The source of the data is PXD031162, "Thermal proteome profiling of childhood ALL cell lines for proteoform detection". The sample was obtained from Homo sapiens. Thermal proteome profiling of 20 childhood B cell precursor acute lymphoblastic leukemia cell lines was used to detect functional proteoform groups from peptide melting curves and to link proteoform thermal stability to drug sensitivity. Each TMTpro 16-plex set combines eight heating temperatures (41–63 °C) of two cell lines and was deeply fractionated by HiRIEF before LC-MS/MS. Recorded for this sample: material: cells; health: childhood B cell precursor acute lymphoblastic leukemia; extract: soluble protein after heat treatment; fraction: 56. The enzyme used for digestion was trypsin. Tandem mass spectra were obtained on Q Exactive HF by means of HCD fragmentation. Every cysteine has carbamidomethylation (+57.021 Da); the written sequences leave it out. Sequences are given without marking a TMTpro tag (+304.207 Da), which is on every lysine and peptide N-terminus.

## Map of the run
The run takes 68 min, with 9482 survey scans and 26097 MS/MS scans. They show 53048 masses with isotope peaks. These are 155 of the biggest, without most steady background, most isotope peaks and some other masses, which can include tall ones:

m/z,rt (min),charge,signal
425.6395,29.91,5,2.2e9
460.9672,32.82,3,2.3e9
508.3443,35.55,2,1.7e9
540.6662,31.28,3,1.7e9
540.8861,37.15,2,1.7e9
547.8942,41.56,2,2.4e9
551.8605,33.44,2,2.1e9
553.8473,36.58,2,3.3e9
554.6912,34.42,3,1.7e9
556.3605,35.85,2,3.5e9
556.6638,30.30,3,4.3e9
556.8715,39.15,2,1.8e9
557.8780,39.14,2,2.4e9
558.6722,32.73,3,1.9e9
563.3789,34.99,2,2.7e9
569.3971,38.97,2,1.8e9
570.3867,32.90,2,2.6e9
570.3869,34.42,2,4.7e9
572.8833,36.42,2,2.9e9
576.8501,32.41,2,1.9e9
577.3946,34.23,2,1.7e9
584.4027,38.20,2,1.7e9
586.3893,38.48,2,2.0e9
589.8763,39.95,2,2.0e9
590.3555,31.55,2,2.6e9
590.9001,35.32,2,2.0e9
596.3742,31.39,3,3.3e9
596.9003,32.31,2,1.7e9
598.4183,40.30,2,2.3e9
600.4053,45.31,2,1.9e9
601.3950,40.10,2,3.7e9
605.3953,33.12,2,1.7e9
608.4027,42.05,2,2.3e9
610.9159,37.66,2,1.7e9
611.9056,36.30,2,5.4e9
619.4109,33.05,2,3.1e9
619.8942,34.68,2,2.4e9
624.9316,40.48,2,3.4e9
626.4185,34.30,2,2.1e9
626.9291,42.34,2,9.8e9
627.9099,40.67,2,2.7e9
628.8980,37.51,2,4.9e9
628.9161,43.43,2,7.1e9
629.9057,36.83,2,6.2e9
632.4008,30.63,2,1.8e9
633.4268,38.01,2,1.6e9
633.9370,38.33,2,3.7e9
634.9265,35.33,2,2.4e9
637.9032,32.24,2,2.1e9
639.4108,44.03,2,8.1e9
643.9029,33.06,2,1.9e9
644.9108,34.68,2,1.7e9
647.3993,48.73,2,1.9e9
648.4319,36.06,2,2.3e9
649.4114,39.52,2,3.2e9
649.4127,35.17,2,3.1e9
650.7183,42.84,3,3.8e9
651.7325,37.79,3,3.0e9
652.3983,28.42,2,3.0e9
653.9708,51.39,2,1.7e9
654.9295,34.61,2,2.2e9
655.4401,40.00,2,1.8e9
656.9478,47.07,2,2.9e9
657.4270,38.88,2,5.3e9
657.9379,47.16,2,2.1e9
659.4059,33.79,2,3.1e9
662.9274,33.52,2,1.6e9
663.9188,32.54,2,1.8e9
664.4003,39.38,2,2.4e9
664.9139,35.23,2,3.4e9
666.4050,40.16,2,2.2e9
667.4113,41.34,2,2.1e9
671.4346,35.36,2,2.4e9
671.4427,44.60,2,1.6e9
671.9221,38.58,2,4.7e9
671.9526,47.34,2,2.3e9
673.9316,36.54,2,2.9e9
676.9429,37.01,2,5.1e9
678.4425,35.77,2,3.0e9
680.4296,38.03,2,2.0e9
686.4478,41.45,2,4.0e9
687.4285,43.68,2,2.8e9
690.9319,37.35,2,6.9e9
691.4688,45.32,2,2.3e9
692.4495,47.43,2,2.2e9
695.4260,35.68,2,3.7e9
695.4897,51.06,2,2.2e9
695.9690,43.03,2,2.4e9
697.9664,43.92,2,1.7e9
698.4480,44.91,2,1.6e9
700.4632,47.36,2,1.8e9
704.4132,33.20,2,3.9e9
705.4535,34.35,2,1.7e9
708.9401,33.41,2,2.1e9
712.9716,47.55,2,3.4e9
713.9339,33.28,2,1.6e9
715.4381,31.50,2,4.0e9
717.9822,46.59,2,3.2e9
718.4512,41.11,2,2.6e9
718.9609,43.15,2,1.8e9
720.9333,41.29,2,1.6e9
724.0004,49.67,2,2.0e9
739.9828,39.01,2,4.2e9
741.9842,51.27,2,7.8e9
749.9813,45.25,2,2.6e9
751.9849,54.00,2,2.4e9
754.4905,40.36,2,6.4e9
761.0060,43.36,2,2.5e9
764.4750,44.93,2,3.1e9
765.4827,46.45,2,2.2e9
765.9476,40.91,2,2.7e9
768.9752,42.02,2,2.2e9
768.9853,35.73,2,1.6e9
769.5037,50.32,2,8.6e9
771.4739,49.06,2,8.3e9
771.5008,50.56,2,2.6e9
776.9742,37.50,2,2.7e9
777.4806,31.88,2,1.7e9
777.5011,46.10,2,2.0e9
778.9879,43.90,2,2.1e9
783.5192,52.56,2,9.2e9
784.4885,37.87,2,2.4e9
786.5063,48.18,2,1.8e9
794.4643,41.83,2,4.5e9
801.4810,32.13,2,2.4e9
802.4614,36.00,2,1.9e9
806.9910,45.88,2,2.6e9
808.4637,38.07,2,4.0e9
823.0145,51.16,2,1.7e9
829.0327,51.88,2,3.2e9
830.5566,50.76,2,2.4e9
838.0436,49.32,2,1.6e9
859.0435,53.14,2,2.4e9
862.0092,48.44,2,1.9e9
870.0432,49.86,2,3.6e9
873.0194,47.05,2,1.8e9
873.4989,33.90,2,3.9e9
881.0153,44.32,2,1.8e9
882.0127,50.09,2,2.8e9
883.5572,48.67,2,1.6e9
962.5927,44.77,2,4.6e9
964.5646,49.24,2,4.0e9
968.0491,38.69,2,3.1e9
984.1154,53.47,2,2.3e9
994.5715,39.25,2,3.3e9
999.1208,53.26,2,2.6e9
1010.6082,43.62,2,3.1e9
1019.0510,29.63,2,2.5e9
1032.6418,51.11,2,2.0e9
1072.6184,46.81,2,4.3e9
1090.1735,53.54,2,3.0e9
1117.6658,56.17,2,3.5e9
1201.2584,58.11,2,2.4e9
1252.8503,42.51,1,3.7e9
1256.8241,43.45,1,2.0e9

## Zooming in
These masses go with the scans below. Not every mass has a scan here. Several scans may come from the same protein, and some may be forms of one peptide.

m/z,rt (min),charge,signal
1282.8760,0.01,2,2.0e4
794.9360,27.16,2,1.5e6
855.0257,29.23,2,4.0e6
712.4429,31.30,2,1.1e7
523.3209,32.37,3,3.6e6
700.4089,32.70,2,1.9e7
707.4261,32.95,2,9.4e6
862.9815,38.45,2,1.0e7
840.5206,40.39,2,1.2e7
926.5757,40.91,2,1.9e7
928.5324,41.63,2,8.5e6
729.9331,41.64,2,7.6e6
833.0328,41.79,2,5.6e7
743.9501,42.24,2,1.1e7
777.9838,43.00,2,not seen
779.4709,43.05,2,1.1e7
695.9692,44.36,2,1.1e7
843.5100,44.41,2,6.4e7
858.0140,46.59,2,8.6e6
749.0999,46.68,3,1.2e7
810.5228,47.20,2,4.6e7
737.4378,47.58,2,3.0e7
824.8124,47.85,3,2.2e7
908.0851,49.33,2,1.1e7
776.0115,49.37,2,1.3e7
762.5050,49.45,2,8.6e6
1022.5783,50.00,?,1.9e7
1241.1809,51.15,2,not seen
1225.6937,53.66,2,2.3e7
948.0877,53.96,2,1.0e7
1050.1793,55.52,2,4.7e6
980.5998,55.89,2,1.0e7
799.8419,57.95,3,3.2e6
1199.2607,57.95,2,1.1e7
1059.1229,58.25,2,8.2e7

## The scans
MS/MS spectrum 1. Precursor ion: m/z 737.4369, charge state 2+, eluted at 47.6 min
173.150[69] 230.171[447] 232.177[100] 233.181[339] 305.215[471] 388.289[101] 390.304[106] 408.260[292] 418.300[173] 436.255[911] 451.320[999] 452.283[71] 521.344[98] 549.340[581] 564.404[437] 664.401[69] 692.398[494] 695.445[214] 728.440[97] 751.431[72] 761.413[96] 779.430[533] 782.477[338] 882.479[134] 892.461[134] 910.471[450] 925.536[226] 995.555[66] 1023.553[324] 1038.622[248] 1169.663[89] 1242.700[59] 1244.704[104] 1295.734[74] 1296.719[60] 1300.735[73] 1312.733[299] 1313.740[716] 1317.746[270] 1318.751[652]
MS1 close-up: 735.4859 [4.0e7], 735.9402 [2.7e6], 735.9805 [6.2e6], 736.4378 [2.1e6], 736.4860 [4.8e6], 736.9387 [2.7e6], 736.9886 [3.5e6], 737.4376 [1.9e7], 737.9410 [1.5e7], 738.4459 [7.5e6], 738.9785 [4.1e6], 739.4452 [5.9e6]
Marked peaks: whole tag 305.215 | a1 408.260 | b1 436.255 | y1 451.320 | a2 521.344 | b2 549.340 | y2 564.404 | a3 664.401 | b3 692.398 | y4 782.477 | a5 882.479 | b5-H2O 892.461 | b5 910.471 | y5 925.536 | a6 995.555 | b6 1023.553 | y6 1038.622
Candidate: MLE(+14.02)AM(+15.99)IK 90%

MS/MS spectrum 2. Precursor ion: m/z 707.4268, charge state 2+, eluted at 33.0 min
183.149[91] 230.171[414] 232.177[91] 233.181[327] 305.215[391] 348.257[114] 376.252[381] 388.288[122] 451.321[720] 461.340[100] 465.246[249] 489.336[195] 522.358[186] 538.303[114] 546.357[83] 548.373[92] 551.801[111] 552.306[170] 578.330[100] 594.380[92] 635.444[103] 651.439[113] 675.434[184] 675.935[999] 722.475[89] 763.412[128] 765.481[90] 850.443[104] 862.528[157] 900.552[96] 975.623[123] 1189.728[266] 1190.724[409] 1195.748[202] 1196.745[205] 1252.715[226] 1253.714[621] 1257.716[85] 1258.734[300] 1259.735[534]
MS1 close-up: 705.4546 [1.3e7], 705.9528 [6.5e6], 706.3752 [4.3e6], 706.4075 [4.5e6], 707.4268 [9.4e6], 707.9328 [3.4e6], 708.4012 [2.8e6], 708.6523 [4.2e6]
Marked peaks: whole tag 305.215 | y1 451.321 | b1 465.246 | b2 578.330 | y3 651.439 | b4 763.412 | y4 765.481 | b5 850.443
Candidate: CIANSLK 99%

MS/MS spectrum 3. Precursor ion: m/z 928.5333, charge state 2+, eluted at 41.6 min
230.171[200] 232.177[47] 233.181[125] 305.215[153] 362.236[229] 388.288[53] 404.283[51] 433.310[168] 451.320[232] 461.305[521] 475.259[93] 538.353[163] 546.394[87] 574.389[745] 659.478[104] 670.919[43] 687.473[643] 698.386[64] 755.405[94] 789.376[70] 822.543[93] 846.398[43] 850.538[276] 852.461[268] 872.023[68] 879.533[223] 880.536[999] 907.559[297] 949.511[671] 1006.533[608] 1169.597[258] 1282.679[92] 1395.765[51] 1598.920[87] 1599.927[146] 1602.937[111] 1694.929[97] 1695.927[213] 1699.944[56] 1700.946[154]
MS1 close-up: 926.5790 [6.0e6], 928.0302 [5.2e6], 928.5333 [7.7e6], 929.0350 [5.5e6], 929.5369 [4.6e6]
Marked peaks: whole tag 305.215 | b1 362.236 | a2 433.310 | y1 451.320 | b2 461.305 | y6++ 475.259 | y2 538.353 | a3 546.394 | b3 574.389 | a4 659.478 | b4 687.473 | y3 698.386 | y4 755.405 | a5 822.543 | b5 850.538 | y5 852.461 | b6 907.559 | y6 949.511 | y7 1006.533 | y8 1169.597 | y9 1282.679 | y10 1395.765
Candidate: GVLLYGPPGCSK 99%

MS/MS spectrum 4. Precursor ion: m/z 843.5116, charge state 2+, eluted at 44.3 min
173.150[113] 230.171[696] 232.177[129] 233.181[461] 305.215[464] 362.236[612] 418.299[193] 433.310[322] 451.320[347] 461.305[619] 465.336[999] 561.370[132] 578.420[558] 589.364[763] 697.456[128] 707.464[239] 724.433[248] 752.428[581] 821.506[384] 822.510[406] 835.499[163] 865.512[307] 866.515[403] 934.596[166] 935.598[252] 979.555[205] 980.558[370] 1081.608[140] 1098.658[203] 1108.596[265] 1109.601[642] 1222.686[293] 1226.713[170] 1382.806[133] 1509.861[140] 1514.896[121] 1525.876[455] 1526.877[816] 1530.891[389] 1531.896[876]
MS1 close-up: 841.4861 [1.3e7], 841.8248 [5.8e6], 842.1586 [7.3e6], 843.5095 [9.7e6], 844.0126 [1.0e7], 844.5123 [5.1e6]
Marked peaks: nothing assigned
Candidate: no peptide assigned

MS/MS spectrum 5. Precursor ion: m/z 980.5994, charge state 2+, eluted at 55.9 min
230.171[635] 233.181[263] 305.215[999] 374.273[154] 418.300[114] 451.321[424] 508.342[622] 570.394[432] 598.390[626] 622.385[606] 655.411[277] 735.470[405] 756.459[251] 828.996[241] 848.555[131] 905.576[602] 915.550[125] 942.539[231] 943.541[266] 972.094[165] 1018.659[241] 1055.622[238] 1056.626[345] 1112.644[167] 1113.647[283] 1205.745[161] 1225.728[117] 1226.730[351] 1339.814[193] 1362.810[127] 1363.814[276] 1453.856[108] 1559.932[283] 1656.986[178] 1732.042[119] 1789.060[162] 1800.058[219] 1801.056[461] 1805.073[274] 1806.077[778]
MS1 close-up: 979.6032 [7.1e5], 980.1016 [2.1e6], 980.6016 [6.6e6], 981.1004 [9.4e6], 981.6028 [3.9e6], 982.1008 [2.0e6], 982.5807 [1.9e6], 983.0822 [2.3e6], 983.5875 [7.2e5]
Marked peaks: whole tag 305.215 | a1 374.273 | y1 451.321 | y2 508.342 | a3 570.394 | b3 598.390 | y3 622.385 | b4 655.411 | y4 735.470 | b5 756.459 | y5 848.555 | y6 905.576 | b6 942.539 | b6 isotope 943.541 | p-NH3++ 972.094 | y7 1018.659 | b7 1055.622 | b8 1112.644 | b9 1225.728 | y10 1362.810
Candidate: PPVGTWLGLLNGK 99%

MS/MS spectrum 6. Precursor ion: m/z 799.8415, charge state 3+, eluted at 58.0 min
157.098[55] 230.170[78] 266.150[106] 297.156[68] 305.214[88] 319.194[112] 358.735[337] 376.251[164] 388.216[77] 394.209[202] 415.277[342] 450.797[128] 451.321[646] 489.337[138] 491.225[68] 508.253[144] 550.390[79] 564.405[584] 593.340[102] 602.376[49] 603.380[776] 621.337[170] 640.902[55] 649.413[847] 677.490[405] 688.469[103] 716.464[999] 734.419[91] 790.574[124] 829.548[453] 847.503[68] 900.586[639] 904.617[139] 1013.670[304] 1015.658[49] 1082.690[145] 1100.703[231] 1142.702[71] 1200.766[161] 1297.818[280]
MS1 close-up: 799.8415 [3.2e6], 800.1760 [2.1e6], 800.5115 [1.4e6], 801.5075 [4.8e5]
Marked peaks: internal PPA 266.150 | internal PAQ 297.156 | whole tag 305.214 | b1 376.251 | internal PPAQ 394.209 | y1 451.321 | b2 489.337 | internal PPAQN 508.253 | y2 564.405 | b3 603.380 | internal PPAQNL 621.337 | y9-NH3++ 640.902 | y9++ 649.413 | y3 677.490 | a4 688.469 | b4 716.464 | y4 790.574 | b5 829.548 | b6 900.586 | y5 904.617 | b7 1013.670 | y6-NH3 1015.658 | b8-H2O 1082.690 | b8 1100.703 | y8 1200.766 | y9 1297.818
Candidate: ALNILALSPPAQNLLLK 99%

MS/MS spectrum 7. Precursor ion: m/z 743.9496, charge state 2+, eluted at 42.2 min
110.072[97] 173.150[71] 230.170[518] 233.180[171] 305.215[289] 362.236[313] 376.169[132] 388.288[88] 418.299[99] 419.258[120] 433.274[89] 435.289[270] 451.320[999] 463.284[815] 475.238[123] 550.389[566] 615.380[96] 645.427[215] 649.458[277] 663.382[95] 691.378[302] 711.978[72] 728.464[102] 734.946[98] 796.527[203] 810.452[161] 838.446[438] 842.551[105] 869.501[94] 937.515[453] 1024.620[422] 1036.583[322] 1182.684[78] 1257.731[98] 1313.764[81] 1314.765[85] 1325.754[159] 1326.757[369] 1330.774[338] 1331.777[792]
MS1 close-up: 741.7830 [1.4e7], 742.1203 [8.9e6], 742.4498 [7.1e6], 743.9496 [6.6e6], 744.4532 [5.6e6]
Marked peaks: whole tag 305.215 | b1 362.236 | internal PMF 376.169 | a2 435.289 | y1 451.320 | b2 463.284 | internal PMFV 475.238 | y2 550.389 | y3 649.458 | a4 663.382 | b4 691.378 | p-H2O++ 734.946 | y4 796.527 | a5 810.452 | b5 838.446 | b6 937.515 | y6 1024.620 | b7 1036.583
Candidate: GTPMFVVK 99%

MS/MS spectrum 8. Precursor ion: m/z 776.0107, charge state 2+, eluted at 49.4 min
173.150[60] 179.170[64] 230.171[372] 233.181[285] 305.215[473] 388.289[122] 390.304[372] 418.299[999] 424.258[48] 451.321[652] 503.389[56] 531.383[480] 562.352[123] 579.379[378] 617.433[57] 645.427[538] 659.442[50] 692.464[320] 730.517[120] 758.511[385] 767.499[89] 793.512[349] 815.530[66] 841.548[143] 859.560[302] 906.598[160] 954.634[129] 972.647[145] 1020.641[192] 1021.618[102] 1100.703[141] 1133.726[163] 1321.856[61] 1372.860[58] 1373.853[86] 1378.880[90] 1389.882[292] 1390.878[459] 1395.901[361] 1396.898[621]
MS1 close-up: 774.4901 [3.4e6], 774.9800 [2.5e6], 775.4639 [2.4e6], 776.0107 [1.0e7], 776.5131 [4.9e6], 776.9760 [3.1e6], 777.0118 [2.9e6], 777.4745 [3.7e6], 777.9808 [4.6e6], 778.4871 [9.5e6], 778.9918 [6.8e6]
Marked peaks: whole tag 305.215 | a1 390.304 | b1 418.299 | y1 451.321 | a2 503.389 | b2 531.383 | y2-NH3 562.352 | y2 579.379 | a3 617.433 | b3 645.427 | y3 692.464 | a4 730.517 | b4 758.511 | p-NH3++ 767.499 | y4 793.512 | b5-H2O 841.548 | b5 859.560 | y5 906.598 | b6-H2O 954.634 | b6 972.647 | y6 1020.641 | b7 1100.703 | y7 1133.726
Candidate: LLNLTLQK 99%

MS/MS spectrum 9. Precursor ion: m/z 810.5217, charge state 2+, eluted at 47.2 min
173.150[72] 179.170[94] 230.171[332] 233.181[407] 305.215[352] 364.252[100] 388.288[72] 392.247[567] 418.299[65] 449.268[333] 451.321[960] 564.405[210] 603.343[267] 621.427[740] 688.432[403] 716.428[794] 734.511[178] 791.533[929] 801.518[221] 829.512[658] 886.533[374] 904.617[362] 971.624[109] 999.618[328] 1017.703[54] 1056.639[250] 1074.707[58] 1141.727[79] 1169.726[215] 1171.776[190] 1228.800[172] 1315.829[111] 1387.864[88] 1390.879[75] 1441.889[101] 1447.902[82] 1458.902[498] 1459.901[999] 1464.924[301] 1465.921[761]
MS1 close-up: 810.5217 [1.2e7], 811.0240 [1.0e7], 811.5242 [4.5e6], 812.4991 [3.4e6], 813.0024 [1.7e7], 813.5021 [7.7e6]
Marked peaks: whole tag 305.215 | a1 364.252 | b1 392.247 | b2 449.268 | y1 451.321 | y2 564.405 | b4 603.343 | y3 621.427 | a5 688.432 | b5 716.428 | y4 734.511 | y5 791.533 | p-H2O++ 801.518 | b6 829.512 | b7 886.533 | y6 904.617 | a8 971.624 | b8 999.618 | y7 1017.703 | b9 1056.639 | a10 1141.727 | b10 1169.726 | y9 1171.776 | y10 1228.800
Candidate: SGPGLIGLGIK 99%

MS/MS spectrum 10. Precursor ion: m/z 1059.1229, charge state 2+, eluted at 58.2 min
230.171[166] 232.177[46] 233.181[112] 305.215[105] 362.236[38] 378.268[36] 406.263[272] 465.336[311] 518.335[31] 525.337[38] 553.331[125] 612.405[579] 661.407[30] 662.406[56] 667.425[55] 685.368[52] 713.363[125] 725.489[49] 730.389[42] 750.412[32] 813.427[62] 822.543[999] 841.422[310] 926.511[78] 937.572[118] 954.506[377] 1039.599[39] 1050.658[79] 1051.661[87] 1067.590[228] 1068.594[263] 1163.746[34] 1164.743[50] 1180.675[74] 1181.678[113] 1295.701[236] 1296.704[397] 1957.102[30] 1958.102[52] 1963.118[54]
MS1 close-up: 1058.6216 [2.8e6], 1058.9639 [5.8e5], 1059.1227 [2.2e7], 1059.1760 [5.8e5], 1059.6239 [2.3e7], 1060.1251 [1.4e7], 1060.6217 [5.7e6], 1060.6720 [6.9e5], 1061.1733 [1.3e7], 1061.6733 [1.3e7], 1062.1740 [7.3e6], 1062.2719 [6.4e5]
Marked peaks: nothing assigned
Candidate: none found

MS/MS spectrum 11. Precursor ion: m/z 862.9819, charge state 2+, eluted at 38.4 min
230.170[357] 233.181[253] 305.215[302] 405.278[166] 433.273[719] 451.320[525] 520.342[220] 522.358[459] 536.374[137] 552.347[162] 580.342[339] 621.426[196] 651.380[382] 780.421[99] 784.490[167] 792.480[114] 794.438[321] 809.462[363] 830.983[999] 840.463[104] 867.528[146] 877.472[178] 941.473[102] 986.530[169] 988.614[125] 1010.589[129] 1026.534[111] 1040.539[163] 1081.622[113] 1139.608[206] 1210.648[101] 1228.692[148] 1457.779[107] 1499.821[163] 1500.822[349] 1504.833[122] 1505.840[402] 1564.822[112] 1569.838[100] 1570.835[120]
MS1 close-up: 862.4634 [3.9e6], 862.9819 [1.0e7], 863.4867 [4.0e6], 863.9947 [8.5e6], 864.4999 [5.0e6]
Marked peaks: whole tag 305.215 | a1 405.278 | b1 433.273 | y1 451.320 | y2 522.358 | a2 552.347 | b2 580.342 | y3 621.426 | b3 651.380 | y4 784.490 | b4 794.438 | p-CH4SO++ 830.983 | y5-CH4SO 867.528 | b5-CH4SO 877.472 | b5 941.473 | y6-CH4SO 1010.589 | b6-CH4SO 1040.539 | y7-CH4SO 1081.622 | b7-CH4SO 1139.608 | b8-CH4SO 1210.648 | y8-CH4SO 1228.692
Candidate: QFAE(+14.02)M(+15.99)YVAK 90%

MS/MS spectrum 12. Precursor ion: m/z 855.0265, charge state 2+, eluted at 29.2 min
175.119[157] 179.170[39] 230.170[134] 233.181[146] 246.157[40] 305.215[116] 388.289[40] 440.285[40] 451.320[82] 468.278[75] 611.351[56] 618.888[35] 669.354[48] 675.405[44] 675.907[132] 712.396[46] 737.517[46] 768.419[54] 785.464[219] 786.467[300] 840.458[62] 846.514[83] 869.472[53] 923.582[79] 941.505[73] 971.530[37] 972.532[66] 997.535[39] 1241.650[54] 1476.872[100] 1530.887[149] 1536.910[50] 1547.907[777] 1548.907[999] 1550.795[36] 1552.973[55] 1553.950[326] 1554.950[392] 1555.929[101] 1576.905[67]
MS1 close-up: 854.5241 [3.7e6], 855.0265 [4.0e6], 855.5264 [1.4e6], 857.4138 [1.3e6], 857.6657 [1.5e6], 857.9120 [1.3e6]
Marked peaks: y1 175.119 | y2 246.157 | whole tag 305.215 | b7++ 675.405 | b7++ isotope 675.907 | b1 737.517 | y7 785.464 | y7 isotope 786.467 | b3 923.582 | y9 971.530 | y9 isotope 972.532
Candidate: KADNVVNIAR picked at isotope +1 80%

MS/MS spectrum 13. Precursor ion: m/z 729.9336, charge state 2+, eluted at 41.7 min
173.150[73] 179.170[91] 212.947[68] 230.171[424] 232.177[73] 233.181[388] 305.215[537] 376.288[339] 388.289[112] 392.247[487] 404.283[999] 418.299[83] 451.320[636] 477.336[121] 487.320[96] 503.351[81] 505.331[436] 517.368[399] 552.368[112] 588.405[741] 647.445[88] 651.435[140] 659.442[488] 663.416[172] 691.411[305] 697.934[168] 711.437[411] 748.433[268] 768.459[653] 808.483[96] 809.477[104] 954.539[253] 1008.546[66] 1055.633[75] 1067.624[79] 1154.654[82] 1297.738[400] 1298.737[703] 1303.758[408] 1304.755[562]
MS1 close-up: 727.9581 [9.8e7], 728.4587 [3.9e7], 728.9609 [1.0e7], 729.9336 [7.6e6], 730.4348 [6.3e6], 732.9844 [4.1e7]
Marked peaks: whole tag 305.215 | b1 392.247 | y1 451.320 | a2 477.336 | b2-H2O 487.320 | b2 505.331 | a3 663.416 | b3 691.411 | y3 711.437 | b4 748.433 | y4 768.459 | y5 954.539 | b6 1008.546 | y6 1067.624
Candidate: SLWGPYK 99%

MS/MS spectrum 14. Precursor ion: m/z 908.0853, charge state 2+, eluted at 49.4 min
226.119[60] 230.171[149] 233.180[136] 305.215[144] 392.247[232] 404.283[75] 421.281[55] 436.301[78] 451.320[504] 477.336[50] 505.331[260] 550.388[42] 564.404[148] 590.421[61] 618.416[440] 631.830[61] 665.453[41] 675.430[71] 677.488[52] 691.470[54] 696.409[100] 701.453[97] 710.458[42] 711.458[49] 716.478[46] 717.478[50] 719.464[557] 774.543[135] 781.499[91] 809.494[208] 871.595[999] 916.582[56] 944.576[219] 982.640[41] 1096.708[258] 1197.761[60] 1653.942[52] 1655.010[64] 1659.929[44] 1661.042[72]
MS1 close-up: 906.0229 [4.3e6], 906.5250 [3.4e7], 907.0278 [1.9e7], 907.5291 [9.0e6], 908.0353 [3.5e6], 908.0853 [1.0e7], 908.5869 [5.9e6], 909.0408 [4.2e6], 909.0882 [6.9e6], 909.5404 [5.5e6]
Marked peaks: internal PQ 226.119 | whole tag 305.215 | b1 392.247 | internal PPLL 421.281 | y5++ 436.301 | y1 451.320 | a2 477.336 | b2 505.331 | y2 564.404 | a3 590.421 | b3 618.416 | y3 677.488 | a4 691.470 | b4-H2O 701.453 | b4 719.464 | y4 774.543 | y5 871.595 | a6 916.582 | b6 944.576 | y7 1096.708 | y8 1197.761
Candidate: SLLTPQPPLLK 99%

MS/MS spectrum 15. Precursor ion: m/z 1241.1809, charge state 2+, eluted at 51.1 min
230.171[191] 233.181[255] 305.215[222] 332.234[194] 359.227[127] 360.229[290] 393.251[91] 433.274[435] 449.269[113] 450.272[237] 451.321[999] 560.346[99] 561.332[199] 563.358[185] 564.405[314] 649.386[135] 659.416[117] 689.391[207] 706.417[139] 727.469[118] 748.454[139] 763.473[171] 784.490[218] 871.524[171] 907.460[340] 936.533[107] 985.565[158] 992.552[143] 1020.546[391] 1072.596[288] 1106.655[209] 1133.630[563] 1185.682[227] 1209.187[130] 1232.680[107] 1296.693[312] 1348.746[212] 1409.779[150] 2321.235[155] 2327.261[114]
Marked peaks: whole tag 305.215 | b1 433.274 | y1 451.321 | b2 561.332 | y2 564.405 | b3 689.391 | y3 727.469 | y4 784.490 | y5 871.524 | b4 907.460 | y6 985.565 | a5 992.552 | b5 1020.546 | y7 1072.596 | b6 1133.630 | y8 1185.682 | p-NH3++ 1232.680 | b7 1296.693 | y9 1348.746 | b8 1409.779
Candidate: QQQW(+31.99)LLYLSNSGYLK 90%

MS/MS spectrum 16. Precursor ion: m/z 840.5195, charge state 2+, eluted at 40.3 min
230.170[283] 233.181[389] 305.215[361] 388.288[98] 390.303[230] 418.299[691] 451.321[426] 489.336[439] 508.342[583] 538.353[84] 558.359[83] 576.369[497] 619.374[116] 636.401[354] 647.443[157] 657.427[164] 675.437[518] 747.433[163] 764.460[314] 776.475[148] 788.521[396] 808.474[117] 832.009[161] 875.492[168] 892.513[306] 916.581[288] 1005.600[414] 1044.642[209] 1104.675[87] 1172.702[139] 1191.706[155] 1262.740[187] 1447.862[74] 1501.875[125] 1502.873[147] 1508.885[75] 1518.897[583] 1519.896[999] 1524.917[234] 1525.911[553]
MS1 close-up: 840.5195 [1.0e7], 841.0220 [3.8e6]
Marked peaks: whole tag 305.215 | a1 390.303 | b1 418.299 | y1 451.321 | b2 489.336 | y2 508.342 | b3-H2O 558.359 | b3 576.369 | y3-NH3 619.374 | y3 636.401 | a4 647.443 | b4-H2O 657.427 | b4 675.437 | y4-NH3 747.433 | y4 764.460 | b5 788.521 | p-NH3++ 832.009 | y5-NH3 875.492 | y5 892.513 | b6 916.581 | y6 1005.600 | b7 1044.642 | y7 1104.675 | b8 1172.702 | y8 1191.706 | y9 1262.740
Candidate: LASVLQQQGK 99%

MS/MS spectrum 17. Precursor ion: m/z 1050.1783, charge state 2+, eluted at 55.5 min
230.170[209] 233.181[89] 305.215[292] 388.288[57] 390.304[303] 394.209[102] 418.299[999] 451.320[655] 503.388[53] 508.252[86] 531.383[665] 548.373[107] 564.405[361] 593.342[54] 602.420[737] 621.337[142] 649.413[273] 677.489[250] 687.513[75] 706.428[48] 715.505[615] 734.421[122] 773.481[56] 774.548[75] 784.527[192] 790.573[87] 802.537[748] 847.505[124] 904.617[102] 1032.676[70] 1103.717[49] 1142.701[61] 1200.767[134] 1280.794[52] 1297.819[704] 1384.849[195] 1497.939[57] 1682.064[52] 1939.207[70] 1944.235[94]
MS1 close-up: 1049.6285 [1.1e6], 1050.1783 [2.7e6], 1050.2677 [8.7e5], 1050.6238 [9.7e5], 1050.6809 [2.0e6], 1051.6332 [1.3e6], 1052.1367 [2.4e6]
Compared with scan 6, this peptide measures about 298.16 Da lighter. Recurring here: that scan's y1, y2, y3, y4, y5, y8, y9 and y9++. Shifted by that mass: that scan's b4 to 418.299 (b1 here), b5 to 531.383 (b2 here), b6 to 602.420 (b3 here), b7 to 715.505 (b4 here), b8 to 802.537 (b5 here).
Marked peaks: whole tag 305.215 | a1 390.304 | internal PPAQ 394.209 | b1 418.299 | y1 451.320 | a2 503.388 | internal PPAQN 508.252 | b2 531.383 | y2 564.405 | b3 602.420 | internal PPAQNL 621.337 | y9++ 649.413 | y3 677.489 | a4 687.513 | b4 715.505 | a5 774.548 | b5-H2O 784.527 | y4 790.573 | b5 802.537 | y5 904.617 | y6 1032.676 | y7 1103.717 | y8 1200.767 | y9-NH3 1280.794 | y9 1297.819 | y10 1384.849 | y11 1497.939 | y13 1682.064
Candidate: ILALSPPAQNLLLK 99%

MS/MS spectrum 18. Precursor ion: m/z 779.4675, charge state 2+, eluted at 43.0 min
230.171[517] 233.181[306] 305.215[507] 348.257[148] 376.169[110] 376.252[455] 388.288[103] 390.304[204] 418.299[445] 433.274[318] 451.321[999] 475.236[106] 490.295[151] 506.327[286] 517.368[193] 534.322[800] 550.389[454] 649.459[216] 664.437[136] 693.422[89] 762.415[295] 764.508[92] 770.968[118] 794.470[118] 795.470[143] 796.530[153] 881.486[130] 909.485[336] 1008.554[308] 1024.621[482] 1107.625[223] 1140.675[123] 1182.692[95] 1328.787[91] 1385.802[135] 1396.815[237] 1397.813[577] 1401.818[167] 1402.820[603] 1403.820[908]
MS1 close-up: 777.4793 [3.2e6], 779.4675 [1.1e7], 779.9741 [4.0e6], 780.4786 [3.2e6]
Against scan 7, this peptide measures about 71.04 Da heavier. The peaks in common include scan 7's y1, y2, y3, y4 and y6. Shifted by that mass: scan 7's b1 to 433.274 (b2 here), b2 to 534.322 (b3 here), b4 to 762.415 (b5 here), b5 to 909.485 (b6 here), b6 to 1008.554 (b7 here).
Marked peaks: whole tag 305.215 | a1 348.257 | internal PMF 376.169 | b1 376.252 | b2 433.274 | y1 451.321 | internal PMFV 475.236 | a3 506.327 | b3 534.322 | y2 550.389 | y3 649.459 | b5 762.415 | y4 796.530 | a6 881.486 | b6 909.485 | b7 1008.554 | y6 1024.621 | b8 1107.625 | y8 1182.692
Candidate: AGTPMFVVK 99%

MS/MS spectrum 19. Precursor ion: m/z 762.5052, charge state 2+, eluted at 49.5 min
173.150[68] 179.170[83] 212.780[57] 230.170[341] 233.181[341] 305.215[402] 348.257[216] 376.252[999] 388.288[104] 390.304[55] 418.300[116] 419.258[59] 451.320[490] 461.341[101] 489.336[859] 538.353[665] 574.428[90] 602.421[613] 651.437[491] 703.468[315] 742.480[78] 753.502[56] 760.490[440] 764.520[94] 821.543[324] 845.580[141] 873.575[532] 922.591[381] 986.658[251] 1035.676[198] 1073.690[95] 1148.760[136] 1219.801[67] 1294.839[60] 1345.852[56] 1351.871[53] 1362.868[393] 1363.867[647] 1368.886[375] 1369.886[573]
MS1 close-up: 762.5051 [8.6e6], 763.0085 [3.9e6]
Marked peaks: whole tag 305.215 | a1 348.257 | b1 376.252 | y1 451.320 | a2 461.341 | b2 489.336 | y2 538.353 | a3 574.428 | b3 602.421 | y3 651.437 | b4 703.468 | b5-H2O 742.480 | p-H2O++ 753.502 | b5 760.490 | y4 764.520 | y5 821.543 | a6 845.580 | b6 873.575 | y6 922.591 | b7 986.658 | y7 1035.676 | b8 1073.690 | y8 1148.760
Candidate: ALLTGIISK 99%

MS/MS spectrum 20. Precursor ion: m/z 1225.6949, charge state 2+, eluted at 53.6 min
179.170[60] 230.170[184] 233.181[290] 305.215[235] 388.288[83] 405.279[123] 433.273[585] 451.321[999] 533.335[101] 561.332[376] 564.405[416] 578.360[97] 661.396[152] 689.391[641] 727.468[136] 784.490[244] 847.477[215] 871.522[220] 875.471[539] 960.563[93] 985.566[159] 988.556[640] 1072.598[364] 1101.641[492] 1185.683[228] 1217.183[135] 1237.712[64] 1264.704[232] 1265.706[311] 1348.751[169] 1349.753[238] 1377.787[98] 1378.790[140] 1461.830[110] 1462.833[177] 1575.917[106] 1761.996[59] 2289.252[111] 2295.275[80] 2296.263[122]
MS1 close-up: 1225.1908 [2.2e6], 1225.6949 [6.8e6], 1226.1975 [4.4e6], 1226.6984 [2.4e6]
Marked peaks: whole tag 305.215 | a1 405.279 | b1 433.273 | y1 451.321 | a2 533.335 | b2 561.332 | y2 564.405 | a3 661.396 | b3 689.391 | y3 727.468 | y4 784.490 | a4 847.477 | y5 871.522 | b4 875.471 | a5 960.563 | y6 985.566 | b5 988.556 | y7 1072.598 | b6 1101.641 | y8 1185.683 | b7 1264.704 | b7 isotope 1265.706 | y9 1348.751 | y9 isotope 1349.753 | b8 1377.787 | b8 isotope 1378.790 | y10 1461.830 | y10 isotope 1462.833
Candidate: QQQWLLYLSNSGYLK picked at isotope +1 99%

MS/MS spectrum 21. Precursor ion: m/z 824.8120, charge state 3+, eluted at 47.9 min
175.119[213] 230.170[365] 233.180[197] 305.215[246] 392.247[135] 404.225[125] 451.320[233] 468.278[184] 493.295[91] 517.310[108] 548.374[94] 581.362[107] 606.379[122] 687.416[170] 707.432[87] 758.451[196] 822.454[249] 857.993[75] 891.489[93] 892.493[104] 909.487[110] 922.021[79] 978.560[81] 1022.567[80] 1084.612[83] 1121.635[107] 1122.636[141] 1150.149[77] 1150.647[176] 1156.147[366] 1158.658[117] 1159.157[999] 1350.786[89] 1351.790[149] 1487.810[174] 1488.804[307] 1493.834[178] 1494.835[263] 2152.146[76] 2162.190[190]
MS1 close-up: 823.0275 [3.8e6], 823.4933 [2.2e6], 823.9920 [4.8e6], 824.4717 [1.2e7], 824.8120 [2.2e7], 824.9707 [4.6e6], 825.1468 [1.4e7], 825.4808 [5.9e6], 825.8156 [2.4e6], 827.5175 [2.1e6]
Marked peaks: y1 175.119 | whole tag 305.215 | b1 392.247 | y4 404.225 | b2 493.295 | y5 517.310 | b3 606.379 | y7 687.416 | b4 707.432 | y8 758.451 | b5 822.454 | b6 909.487 | b7 1022.567 | b8 1121.635 | b8 isotope 1122.636 | y10 1350.786 | y10 isotope 1351.790
Candidate: STLTDSLVCKAGIIASAR picked at isotope +1 99%

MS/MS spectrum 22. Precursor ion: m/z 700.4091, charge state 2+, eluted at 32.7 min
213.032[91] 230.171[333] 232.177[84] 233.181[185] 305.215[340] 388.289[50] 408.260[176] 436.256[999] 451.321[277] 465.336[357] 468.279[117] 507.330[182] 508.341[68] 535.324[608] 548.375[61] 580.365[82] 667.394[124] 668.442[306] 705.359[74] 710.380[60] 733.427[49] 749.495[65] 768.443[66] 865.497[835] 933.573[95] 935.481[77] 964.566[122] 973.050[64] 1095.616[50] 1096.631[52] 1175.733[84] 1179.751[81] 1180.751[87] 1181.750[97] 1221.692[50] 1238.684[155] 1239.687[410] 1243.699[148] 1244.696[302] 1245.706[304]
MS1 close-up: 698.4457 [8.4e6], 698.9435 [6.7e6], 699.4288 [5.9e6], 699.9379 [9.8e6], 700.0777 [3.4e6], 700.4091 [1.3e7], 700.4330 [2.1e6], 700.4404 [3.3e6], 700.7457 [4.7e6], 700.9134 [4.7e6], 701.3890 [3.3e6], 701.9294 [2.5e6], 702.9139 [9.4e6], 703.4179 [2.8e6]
Marked peaks: nothing assigned
Candidate: no confident match

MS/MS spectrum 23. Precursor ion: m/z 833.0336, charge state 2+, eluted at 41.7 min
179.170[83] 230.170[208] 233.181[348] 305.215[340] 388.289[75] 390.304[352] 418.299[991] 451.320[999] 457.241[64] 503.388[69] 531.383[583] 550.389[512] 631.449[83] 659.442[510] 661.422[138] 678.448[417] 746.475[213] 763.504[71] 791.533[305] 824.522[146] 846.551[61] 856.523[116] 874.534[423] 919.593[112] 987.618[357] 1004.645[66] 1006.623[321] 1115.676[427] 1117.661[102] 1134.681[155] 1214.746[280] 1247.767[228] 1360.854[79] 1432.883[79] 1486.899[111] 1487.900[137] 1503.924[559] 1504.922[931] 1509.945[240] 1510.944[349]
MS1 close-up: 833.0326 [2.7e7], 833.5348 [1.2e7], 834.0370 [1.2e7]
Marked peaks: whole tag 305.215 | a1 390.304 | b1 418.299 | y1 451.320 | internal LQSQ 457.241 | a2 503.388 | b2 531.383 | y2 550.389 | a3 631.449 | b3 659.442 | y3-NH3 661.422 | y3 678.448 | b4 746.475 | y4 791.533 | p-NH3++ 824.522 | b5-H2O 856.523 | b5 874.534 | y5 919.593 | b6 987.618 | y6 1006.623 | b7 1115.676 | y7-NH3 1117.661 | y7 1134.681 | b8 1214.746 | y8 1247.767
Candidate: LLQSQLQVK 99%

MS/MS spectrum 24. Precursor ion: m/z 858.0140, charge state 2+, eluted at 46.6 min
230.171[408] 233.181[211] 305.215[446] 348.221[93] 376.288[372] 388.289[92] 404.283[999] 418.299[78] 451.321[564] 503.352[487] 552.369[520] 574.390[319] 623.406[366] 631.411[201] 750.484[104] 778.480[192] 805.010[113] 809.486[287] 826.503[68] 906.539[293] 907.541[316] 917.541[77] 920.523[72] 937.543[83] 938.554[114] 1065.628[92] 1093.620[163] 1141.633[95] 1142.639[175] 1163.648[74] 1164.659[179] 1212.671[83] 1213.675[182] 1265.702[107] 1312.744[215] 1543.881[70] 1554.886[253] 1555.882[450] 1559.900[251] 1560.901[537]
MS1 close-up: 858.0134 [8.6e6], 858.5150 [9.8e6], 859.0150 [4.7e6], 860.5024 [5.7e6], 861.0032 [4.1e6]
Marked peaks: whole tag 305.215 | a1 376.288 | b1 404.283 | y1 451.321 | b2 503.352 | y2 552.369 | b3 574.390 | y3 623.406 | b4 631.411 | a5 750.484 | b5 778.480 | y4 809.486 | b6 906.539 | b6 isotope 907.541 | y5-NH3 920.523 | y5 937.543 | y7 1141.633 | b8 1163.648 | y8 1212.671
Candidate: VVAGFQWATK 99%

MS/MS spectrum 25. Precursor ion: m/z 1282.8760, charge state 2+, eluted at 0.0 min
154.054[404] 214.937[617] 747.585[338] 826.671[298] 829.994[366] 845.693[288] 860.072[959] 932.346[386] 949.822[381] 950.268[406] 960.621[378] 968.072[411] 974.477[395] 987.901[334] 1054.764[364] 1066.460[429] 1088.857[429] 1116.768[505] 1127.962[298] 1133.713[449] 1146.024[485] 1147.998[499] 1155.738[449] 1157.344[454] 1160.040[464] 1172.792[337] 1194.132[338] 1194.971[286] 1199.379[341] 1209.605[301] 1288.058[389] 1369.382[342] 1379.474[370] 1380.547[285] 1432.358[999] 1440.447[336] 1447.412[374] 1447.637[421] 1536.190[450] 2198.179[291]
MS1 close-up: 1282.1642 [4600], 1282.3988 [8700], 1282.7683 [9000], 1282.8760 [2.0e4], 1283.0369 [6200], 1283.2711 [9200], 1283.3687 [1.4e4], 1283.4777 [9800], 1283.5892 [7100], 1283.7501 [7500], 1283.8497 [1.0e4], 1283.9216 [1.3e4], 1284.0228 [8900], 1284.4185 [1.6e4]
Marked peaks: nothing assigned
Candidate: no confident match

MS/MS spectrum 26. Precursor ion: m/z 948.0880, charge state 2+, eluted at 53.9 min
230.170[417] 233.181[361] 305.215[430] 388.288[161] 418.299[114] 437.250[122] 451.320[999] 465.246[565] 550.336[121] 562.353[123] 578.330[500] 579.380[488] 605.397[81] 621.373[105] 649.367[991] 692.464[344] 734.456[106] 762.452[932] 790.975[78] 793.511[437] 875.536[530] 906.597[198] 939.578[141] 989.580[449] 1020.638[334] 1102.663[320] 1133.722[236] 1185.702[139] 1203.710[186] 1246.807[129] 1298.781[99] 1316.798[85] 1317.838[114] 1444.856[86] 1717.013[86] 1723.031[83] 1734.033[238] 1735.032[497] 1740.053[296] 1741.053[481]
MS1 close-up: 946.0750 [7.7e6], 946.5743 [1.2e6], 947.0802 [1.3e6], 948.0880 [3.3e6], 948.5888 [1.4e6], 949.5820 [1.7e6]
Compared with scan 8, the neutral mass is about 344.15 Da heavier. Recurring here: scan 8's y1, y2, y3, y4, y5, y6 and y7. Shifted by that mass: that scan's b1 to 762.452 (b4 here), b2 to 875.536 (b5 here), b3 to 989.580 (b6 here), b4 to 1102.663 (b7 here), b5 to 1203.710 (b8 here).
Marked peaks: whole tag 305.215 | a1 437.250 | y1 451.320 | b1 465.246 | a2 550.336 | y2-NH3 562.353 | b2 578.330 | y2 579.380 | a3 621.373 | b3 649.367 | y3 692.464 | a4 734.456 | b4 762.452 | y4 793.511 | b5 875.536 | y5 906.597 | p-NH3++ 939.578 | b6 989.580 | y6 1020.638 | b7 1102.663 | y7 1133.722 | b8-H2O 1185.702 | b8 1203.710 | y8 1246.807 | b9-H2O 1298.781 | b9 1316.798 | y9 1317.838 | b10 1444.856
Candidate: CLALLNLTLQK 99%

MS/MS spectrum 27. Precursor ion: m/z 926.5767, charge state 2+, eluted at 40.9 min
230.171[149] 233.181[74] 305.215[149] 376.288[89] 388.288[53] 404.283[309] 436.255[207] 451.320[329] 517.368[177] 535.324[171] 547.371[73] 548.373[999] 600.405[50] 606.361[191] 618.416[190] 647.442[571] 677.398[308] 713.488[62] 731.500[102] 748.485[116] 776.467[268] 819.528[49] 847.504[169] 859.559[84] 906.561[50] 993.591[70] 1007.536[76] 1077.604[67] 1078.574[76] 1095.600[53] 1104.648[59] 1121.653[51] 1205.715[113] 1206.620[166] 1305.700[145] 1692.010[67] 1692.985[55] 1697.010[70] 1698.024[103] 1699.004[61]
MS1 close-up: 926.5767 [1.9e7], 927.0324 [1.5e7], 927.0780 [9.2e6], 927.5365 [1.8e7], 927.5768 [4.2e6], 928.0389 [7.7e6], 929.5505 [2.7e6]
Marked peaks: whole tag 305.215 | a1 376.288 | b1 404.283 | y1 451.320 | b2 517.368 | b3-H2O 600.405 | b3 618.416 | y3 647.442 | b4-H2O 713.488 | b4 731.500 | y4 748.485 | y5 819.528 | b5 859.559 | y6 906.561 | y7 993.591 | y8 1121.653 | b9 1205.715
Candidate: VLTIQSSATPVK 99%

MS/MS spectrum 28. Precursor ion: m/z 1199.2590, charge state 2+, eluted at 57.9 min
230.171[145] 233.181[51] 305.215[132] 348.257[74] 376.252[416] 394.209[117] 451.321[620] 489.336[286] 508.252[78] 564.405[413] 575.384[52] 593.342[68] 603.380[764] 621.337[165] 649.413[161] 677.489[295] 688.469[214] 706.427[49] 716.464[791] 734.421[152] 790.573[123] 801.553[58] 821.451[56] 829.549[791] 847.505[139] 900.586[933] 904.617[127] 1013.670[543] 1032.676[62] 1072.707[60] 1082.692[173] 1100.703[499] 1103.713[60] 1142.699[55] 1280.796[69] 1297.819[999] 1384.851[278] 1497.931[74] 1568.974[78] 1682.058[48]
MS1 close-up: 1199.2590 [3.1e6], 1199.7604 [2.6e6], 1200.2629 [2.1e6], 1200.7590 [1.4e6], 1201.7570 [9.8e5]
Same neutral mass as scan 6, in a different charge state and at about the same time. Shared peaks include scan 6's b8, y1, y2, y3, y4, y5, y9 and y9++.
Marked peaks: whole tag 305.215 | a1 348.257 | b1 376.252 | internal PPAQ 394.209 | y1 451.321 | b2 489.336 | internal PPAQN 508.252 | y2 564.405 | a3 575.384 | b3 603.380 | internal PPAQNL 621.337 | y9++ 649.413 | y3 677.489 | a4 688.469 | b4 716.464 | y4 790.573 | a5 801.553 | b5 829.549 | b6 900.586 | y5 904.617 | b7 1013.670 | y6 1032.676 | a8 1072.707 | b8-H2O 1082.692 | b8 1100.703 | y7 1103.713 | y9-NH3 1280.796 | y9 1297.819 | y10 1384.851 | y11 1497.931 | y12 1568.974 | y13 1682.058
Candidate: ALNILALSPPAQNLLLK 99%

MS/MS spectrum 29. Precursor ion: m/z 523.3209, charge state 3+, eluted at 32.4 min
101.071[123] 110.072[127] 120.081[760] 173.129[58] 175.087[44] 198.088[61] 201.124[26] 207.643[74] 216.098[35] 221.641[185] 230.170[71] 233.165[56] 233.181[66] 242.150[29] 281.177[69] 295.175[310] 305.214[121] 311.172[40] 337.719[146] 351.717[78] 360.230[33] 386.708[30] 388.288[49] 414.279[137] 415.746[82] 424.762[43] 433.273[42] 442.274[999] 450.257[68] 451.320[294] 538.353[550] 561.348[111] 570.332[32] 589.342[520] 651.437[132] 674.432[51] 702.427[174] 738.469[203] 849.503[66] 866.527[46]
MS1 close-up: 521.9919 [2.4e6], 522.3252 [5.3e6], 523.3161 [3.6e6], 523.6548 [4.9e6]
Marked peaks: immonium Q 101.071 | immonium H 110.072 | immonium F 120.081 | internal SL-CO 173.129 | internal QS-H2O 198.088 | internal SL 201.124 | internal QS 216.098 | b1++ 221.641 | internal IQ 242.150 | b2++ 295.175 | whole tag 305.214 | b3++ 351.717 | a1 414.279 | b4++ 415.746 | y5-H2O++ 424.762 | b1 442.274 | b5-H2O++ 450.257 | y1 451.320 | y2 538.353 | a2 561.348 | b2 589.342 | y3 651.437 | a3 674.432 | b3 702.427 | y4 738.469 | y5-NH3 849.503 | y5 866.527
Candidate: HFIQSLSK 99%

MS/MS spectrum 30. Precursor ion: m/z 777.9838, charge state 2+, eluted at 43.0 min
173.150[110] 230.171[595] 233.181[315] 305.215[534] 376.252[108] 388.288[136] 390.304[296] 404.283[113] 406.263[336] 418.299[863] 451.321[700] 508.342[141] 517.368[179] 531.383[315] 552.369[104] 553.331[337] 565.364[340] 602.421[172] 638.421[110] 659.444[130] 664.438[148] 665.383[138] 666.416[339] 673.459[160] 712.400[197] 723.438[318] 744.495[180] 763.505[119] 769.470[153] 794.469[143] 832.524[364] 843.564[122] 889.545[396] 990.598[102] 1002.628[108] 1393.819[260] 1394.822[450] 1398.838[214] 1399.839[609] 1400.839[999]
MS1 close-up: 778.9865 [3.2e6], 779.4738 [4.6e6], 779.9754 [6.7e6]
Marked peaks: whole tag 305.215 | a1 390.304 | b1 418.299 | y1 451.321 | b2 531.383 | y2 552.369 | b3 602.421 | b4 673.459 | y3 712.400 | b5 744.495 | p-NH3++ 769.470 | b6 843.564
Candidate: LLAAAVCTK 99%

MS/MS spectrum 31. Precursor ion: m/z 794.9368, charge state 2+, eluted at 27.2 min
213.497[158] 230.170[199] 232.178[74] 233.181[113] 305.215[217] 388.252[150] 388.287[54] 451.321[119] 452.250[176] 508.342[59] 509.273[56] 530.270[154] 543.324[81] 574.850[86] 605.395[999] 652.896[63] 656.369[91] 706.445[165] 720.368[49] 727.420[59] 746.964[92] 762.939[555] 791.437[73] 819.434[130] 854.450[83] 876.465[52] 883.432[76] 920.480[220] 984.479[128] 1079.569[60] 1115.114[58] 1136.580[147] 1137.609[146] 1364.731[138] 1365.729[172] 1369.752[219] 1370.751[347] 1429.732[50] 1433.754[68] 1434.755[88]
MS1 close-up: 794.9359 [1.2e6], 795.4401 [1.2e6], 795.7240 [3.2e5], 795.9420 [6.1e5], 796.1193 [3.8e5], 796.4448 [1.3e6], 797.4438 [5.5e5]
Marked peaks: whole tag 305.215 | y1 451.321 | b1 452.250 | y2 508.342 | b2 509.273 | y3 605.395 | b4-CH4SO 656.369 | y4 706.445 | b4 720.368 | p-CH4SO++ 762.939 | b5-CH4SO 819.434 | b5 883.432 | b6-CH4SO 920.480 | b6 984.479
Candidate: M(+15.99)GPNYTPGK 99%

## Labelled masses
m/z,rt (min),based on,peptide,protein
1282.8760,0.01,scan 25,not assigned,-
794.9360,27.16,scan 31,M(+15.99)GPNYTPGK,EEF2
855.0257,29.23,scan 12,KADNVVNIAR picked at isotope +1 (uncertain),"NUP205, if the peptide is right"
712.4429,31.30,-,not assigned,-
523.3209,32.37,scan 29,HFIQSLSK,SKIC3
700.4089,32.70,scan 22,not assigned,-
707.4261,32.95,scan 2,CIANSLK,NUP205
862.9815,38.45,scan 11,QFAE(+14.02)M(+15.99)YVAK,EEF2
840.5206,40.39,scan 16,LASVLQQQGK,OGT
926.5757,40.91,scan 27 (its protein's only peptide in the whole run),VLTIQSSATPVK,BMP2K (rests on one peptide)
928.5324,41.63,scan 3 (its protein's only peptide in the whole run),GVLLYGPPGCSK,AFG2A (rests on one peptide)
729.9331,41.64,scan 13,SLWGPYK,NUP205
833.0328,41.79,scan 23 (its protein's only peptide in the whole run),LLQSQLQVK,RBM17 (rests on one peptide)
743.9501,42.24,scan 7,GTPMFVVK,EEF2
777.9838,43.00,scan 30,LLAAAVCTK,ARCN1
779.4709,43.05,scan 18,AGTPMFVVK,EEF2
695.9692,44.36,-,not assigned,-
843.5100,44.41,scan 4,not assigned,-
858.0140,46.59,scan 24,VVAGFQWATK,EEF2
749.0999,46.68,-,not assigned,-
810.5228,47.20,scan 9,SGPGLIGLGIK,SKIC3
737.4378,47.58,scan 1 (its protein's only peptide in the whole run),MLE(+14.02)AM(+15.99)IK,MICALL1 (rests on one peptide)
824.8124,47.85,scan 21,STLTDSLVCKAGIIASAR picked at isotope +1,EEF2
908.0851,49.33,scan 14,SLLTPQPPLLK,NUP205
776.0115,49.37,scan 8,LLNLTLQK,NUP205
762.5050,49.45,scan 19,ALLTGIISK,NUP205
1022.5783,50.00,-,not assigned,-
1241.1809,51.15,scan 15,QQQW(+31.99)LLYLSNSGYLK,NUP205
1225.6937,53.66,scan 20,QQQWLLYLSNSGYLK picked at isotope +1,NUP205
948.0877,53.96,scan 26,CLALLNLTLQK,NUP205
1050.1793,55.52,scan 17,ILALSPPAQNLLLK,GBA1
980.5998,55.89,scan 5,PPVGTWLGLLNGK,SASH3
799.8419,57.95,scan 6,ALNILALSPPAQNLLLK,GBA1
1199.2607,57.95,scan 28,ALNILALSPPAQNLLLK,GBA1
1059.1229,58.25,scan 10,not assigned,-

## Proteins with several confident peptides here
- Scans 2, 8, 13, 14, 15, 19, 20 and 26: 7 peptides of Nuclear pore complex protein Nup205 (NUP205, Q92621). These scans cover residues 12-18, 141-147, 849-859, 1509-1523, 1538-1548 and 1674-1682 of its 2012 residues. Scan 12 may belong here too.
- Scans 6, 17 and 28: 2 peptides of Lysosomal acid glucosylceramidase (GBA1, P04062). These scans cover residues 129-145 of its 536 residues.
- Scans 7, 11, 18, 21, 24 and 31: 6 peptides of Elongation factor 2 (EEF2, P13639). These scans cover residues 33-50, 227-235, 430-438, 679-688 and 777-785 of its 858 residues.
- Scans 9 and 29: 2 peptides of Superkiller complex protein 3 (SKIC3, Q6PGP7). These scans cover residues 207-214 and 271-281 of its 1564 residues.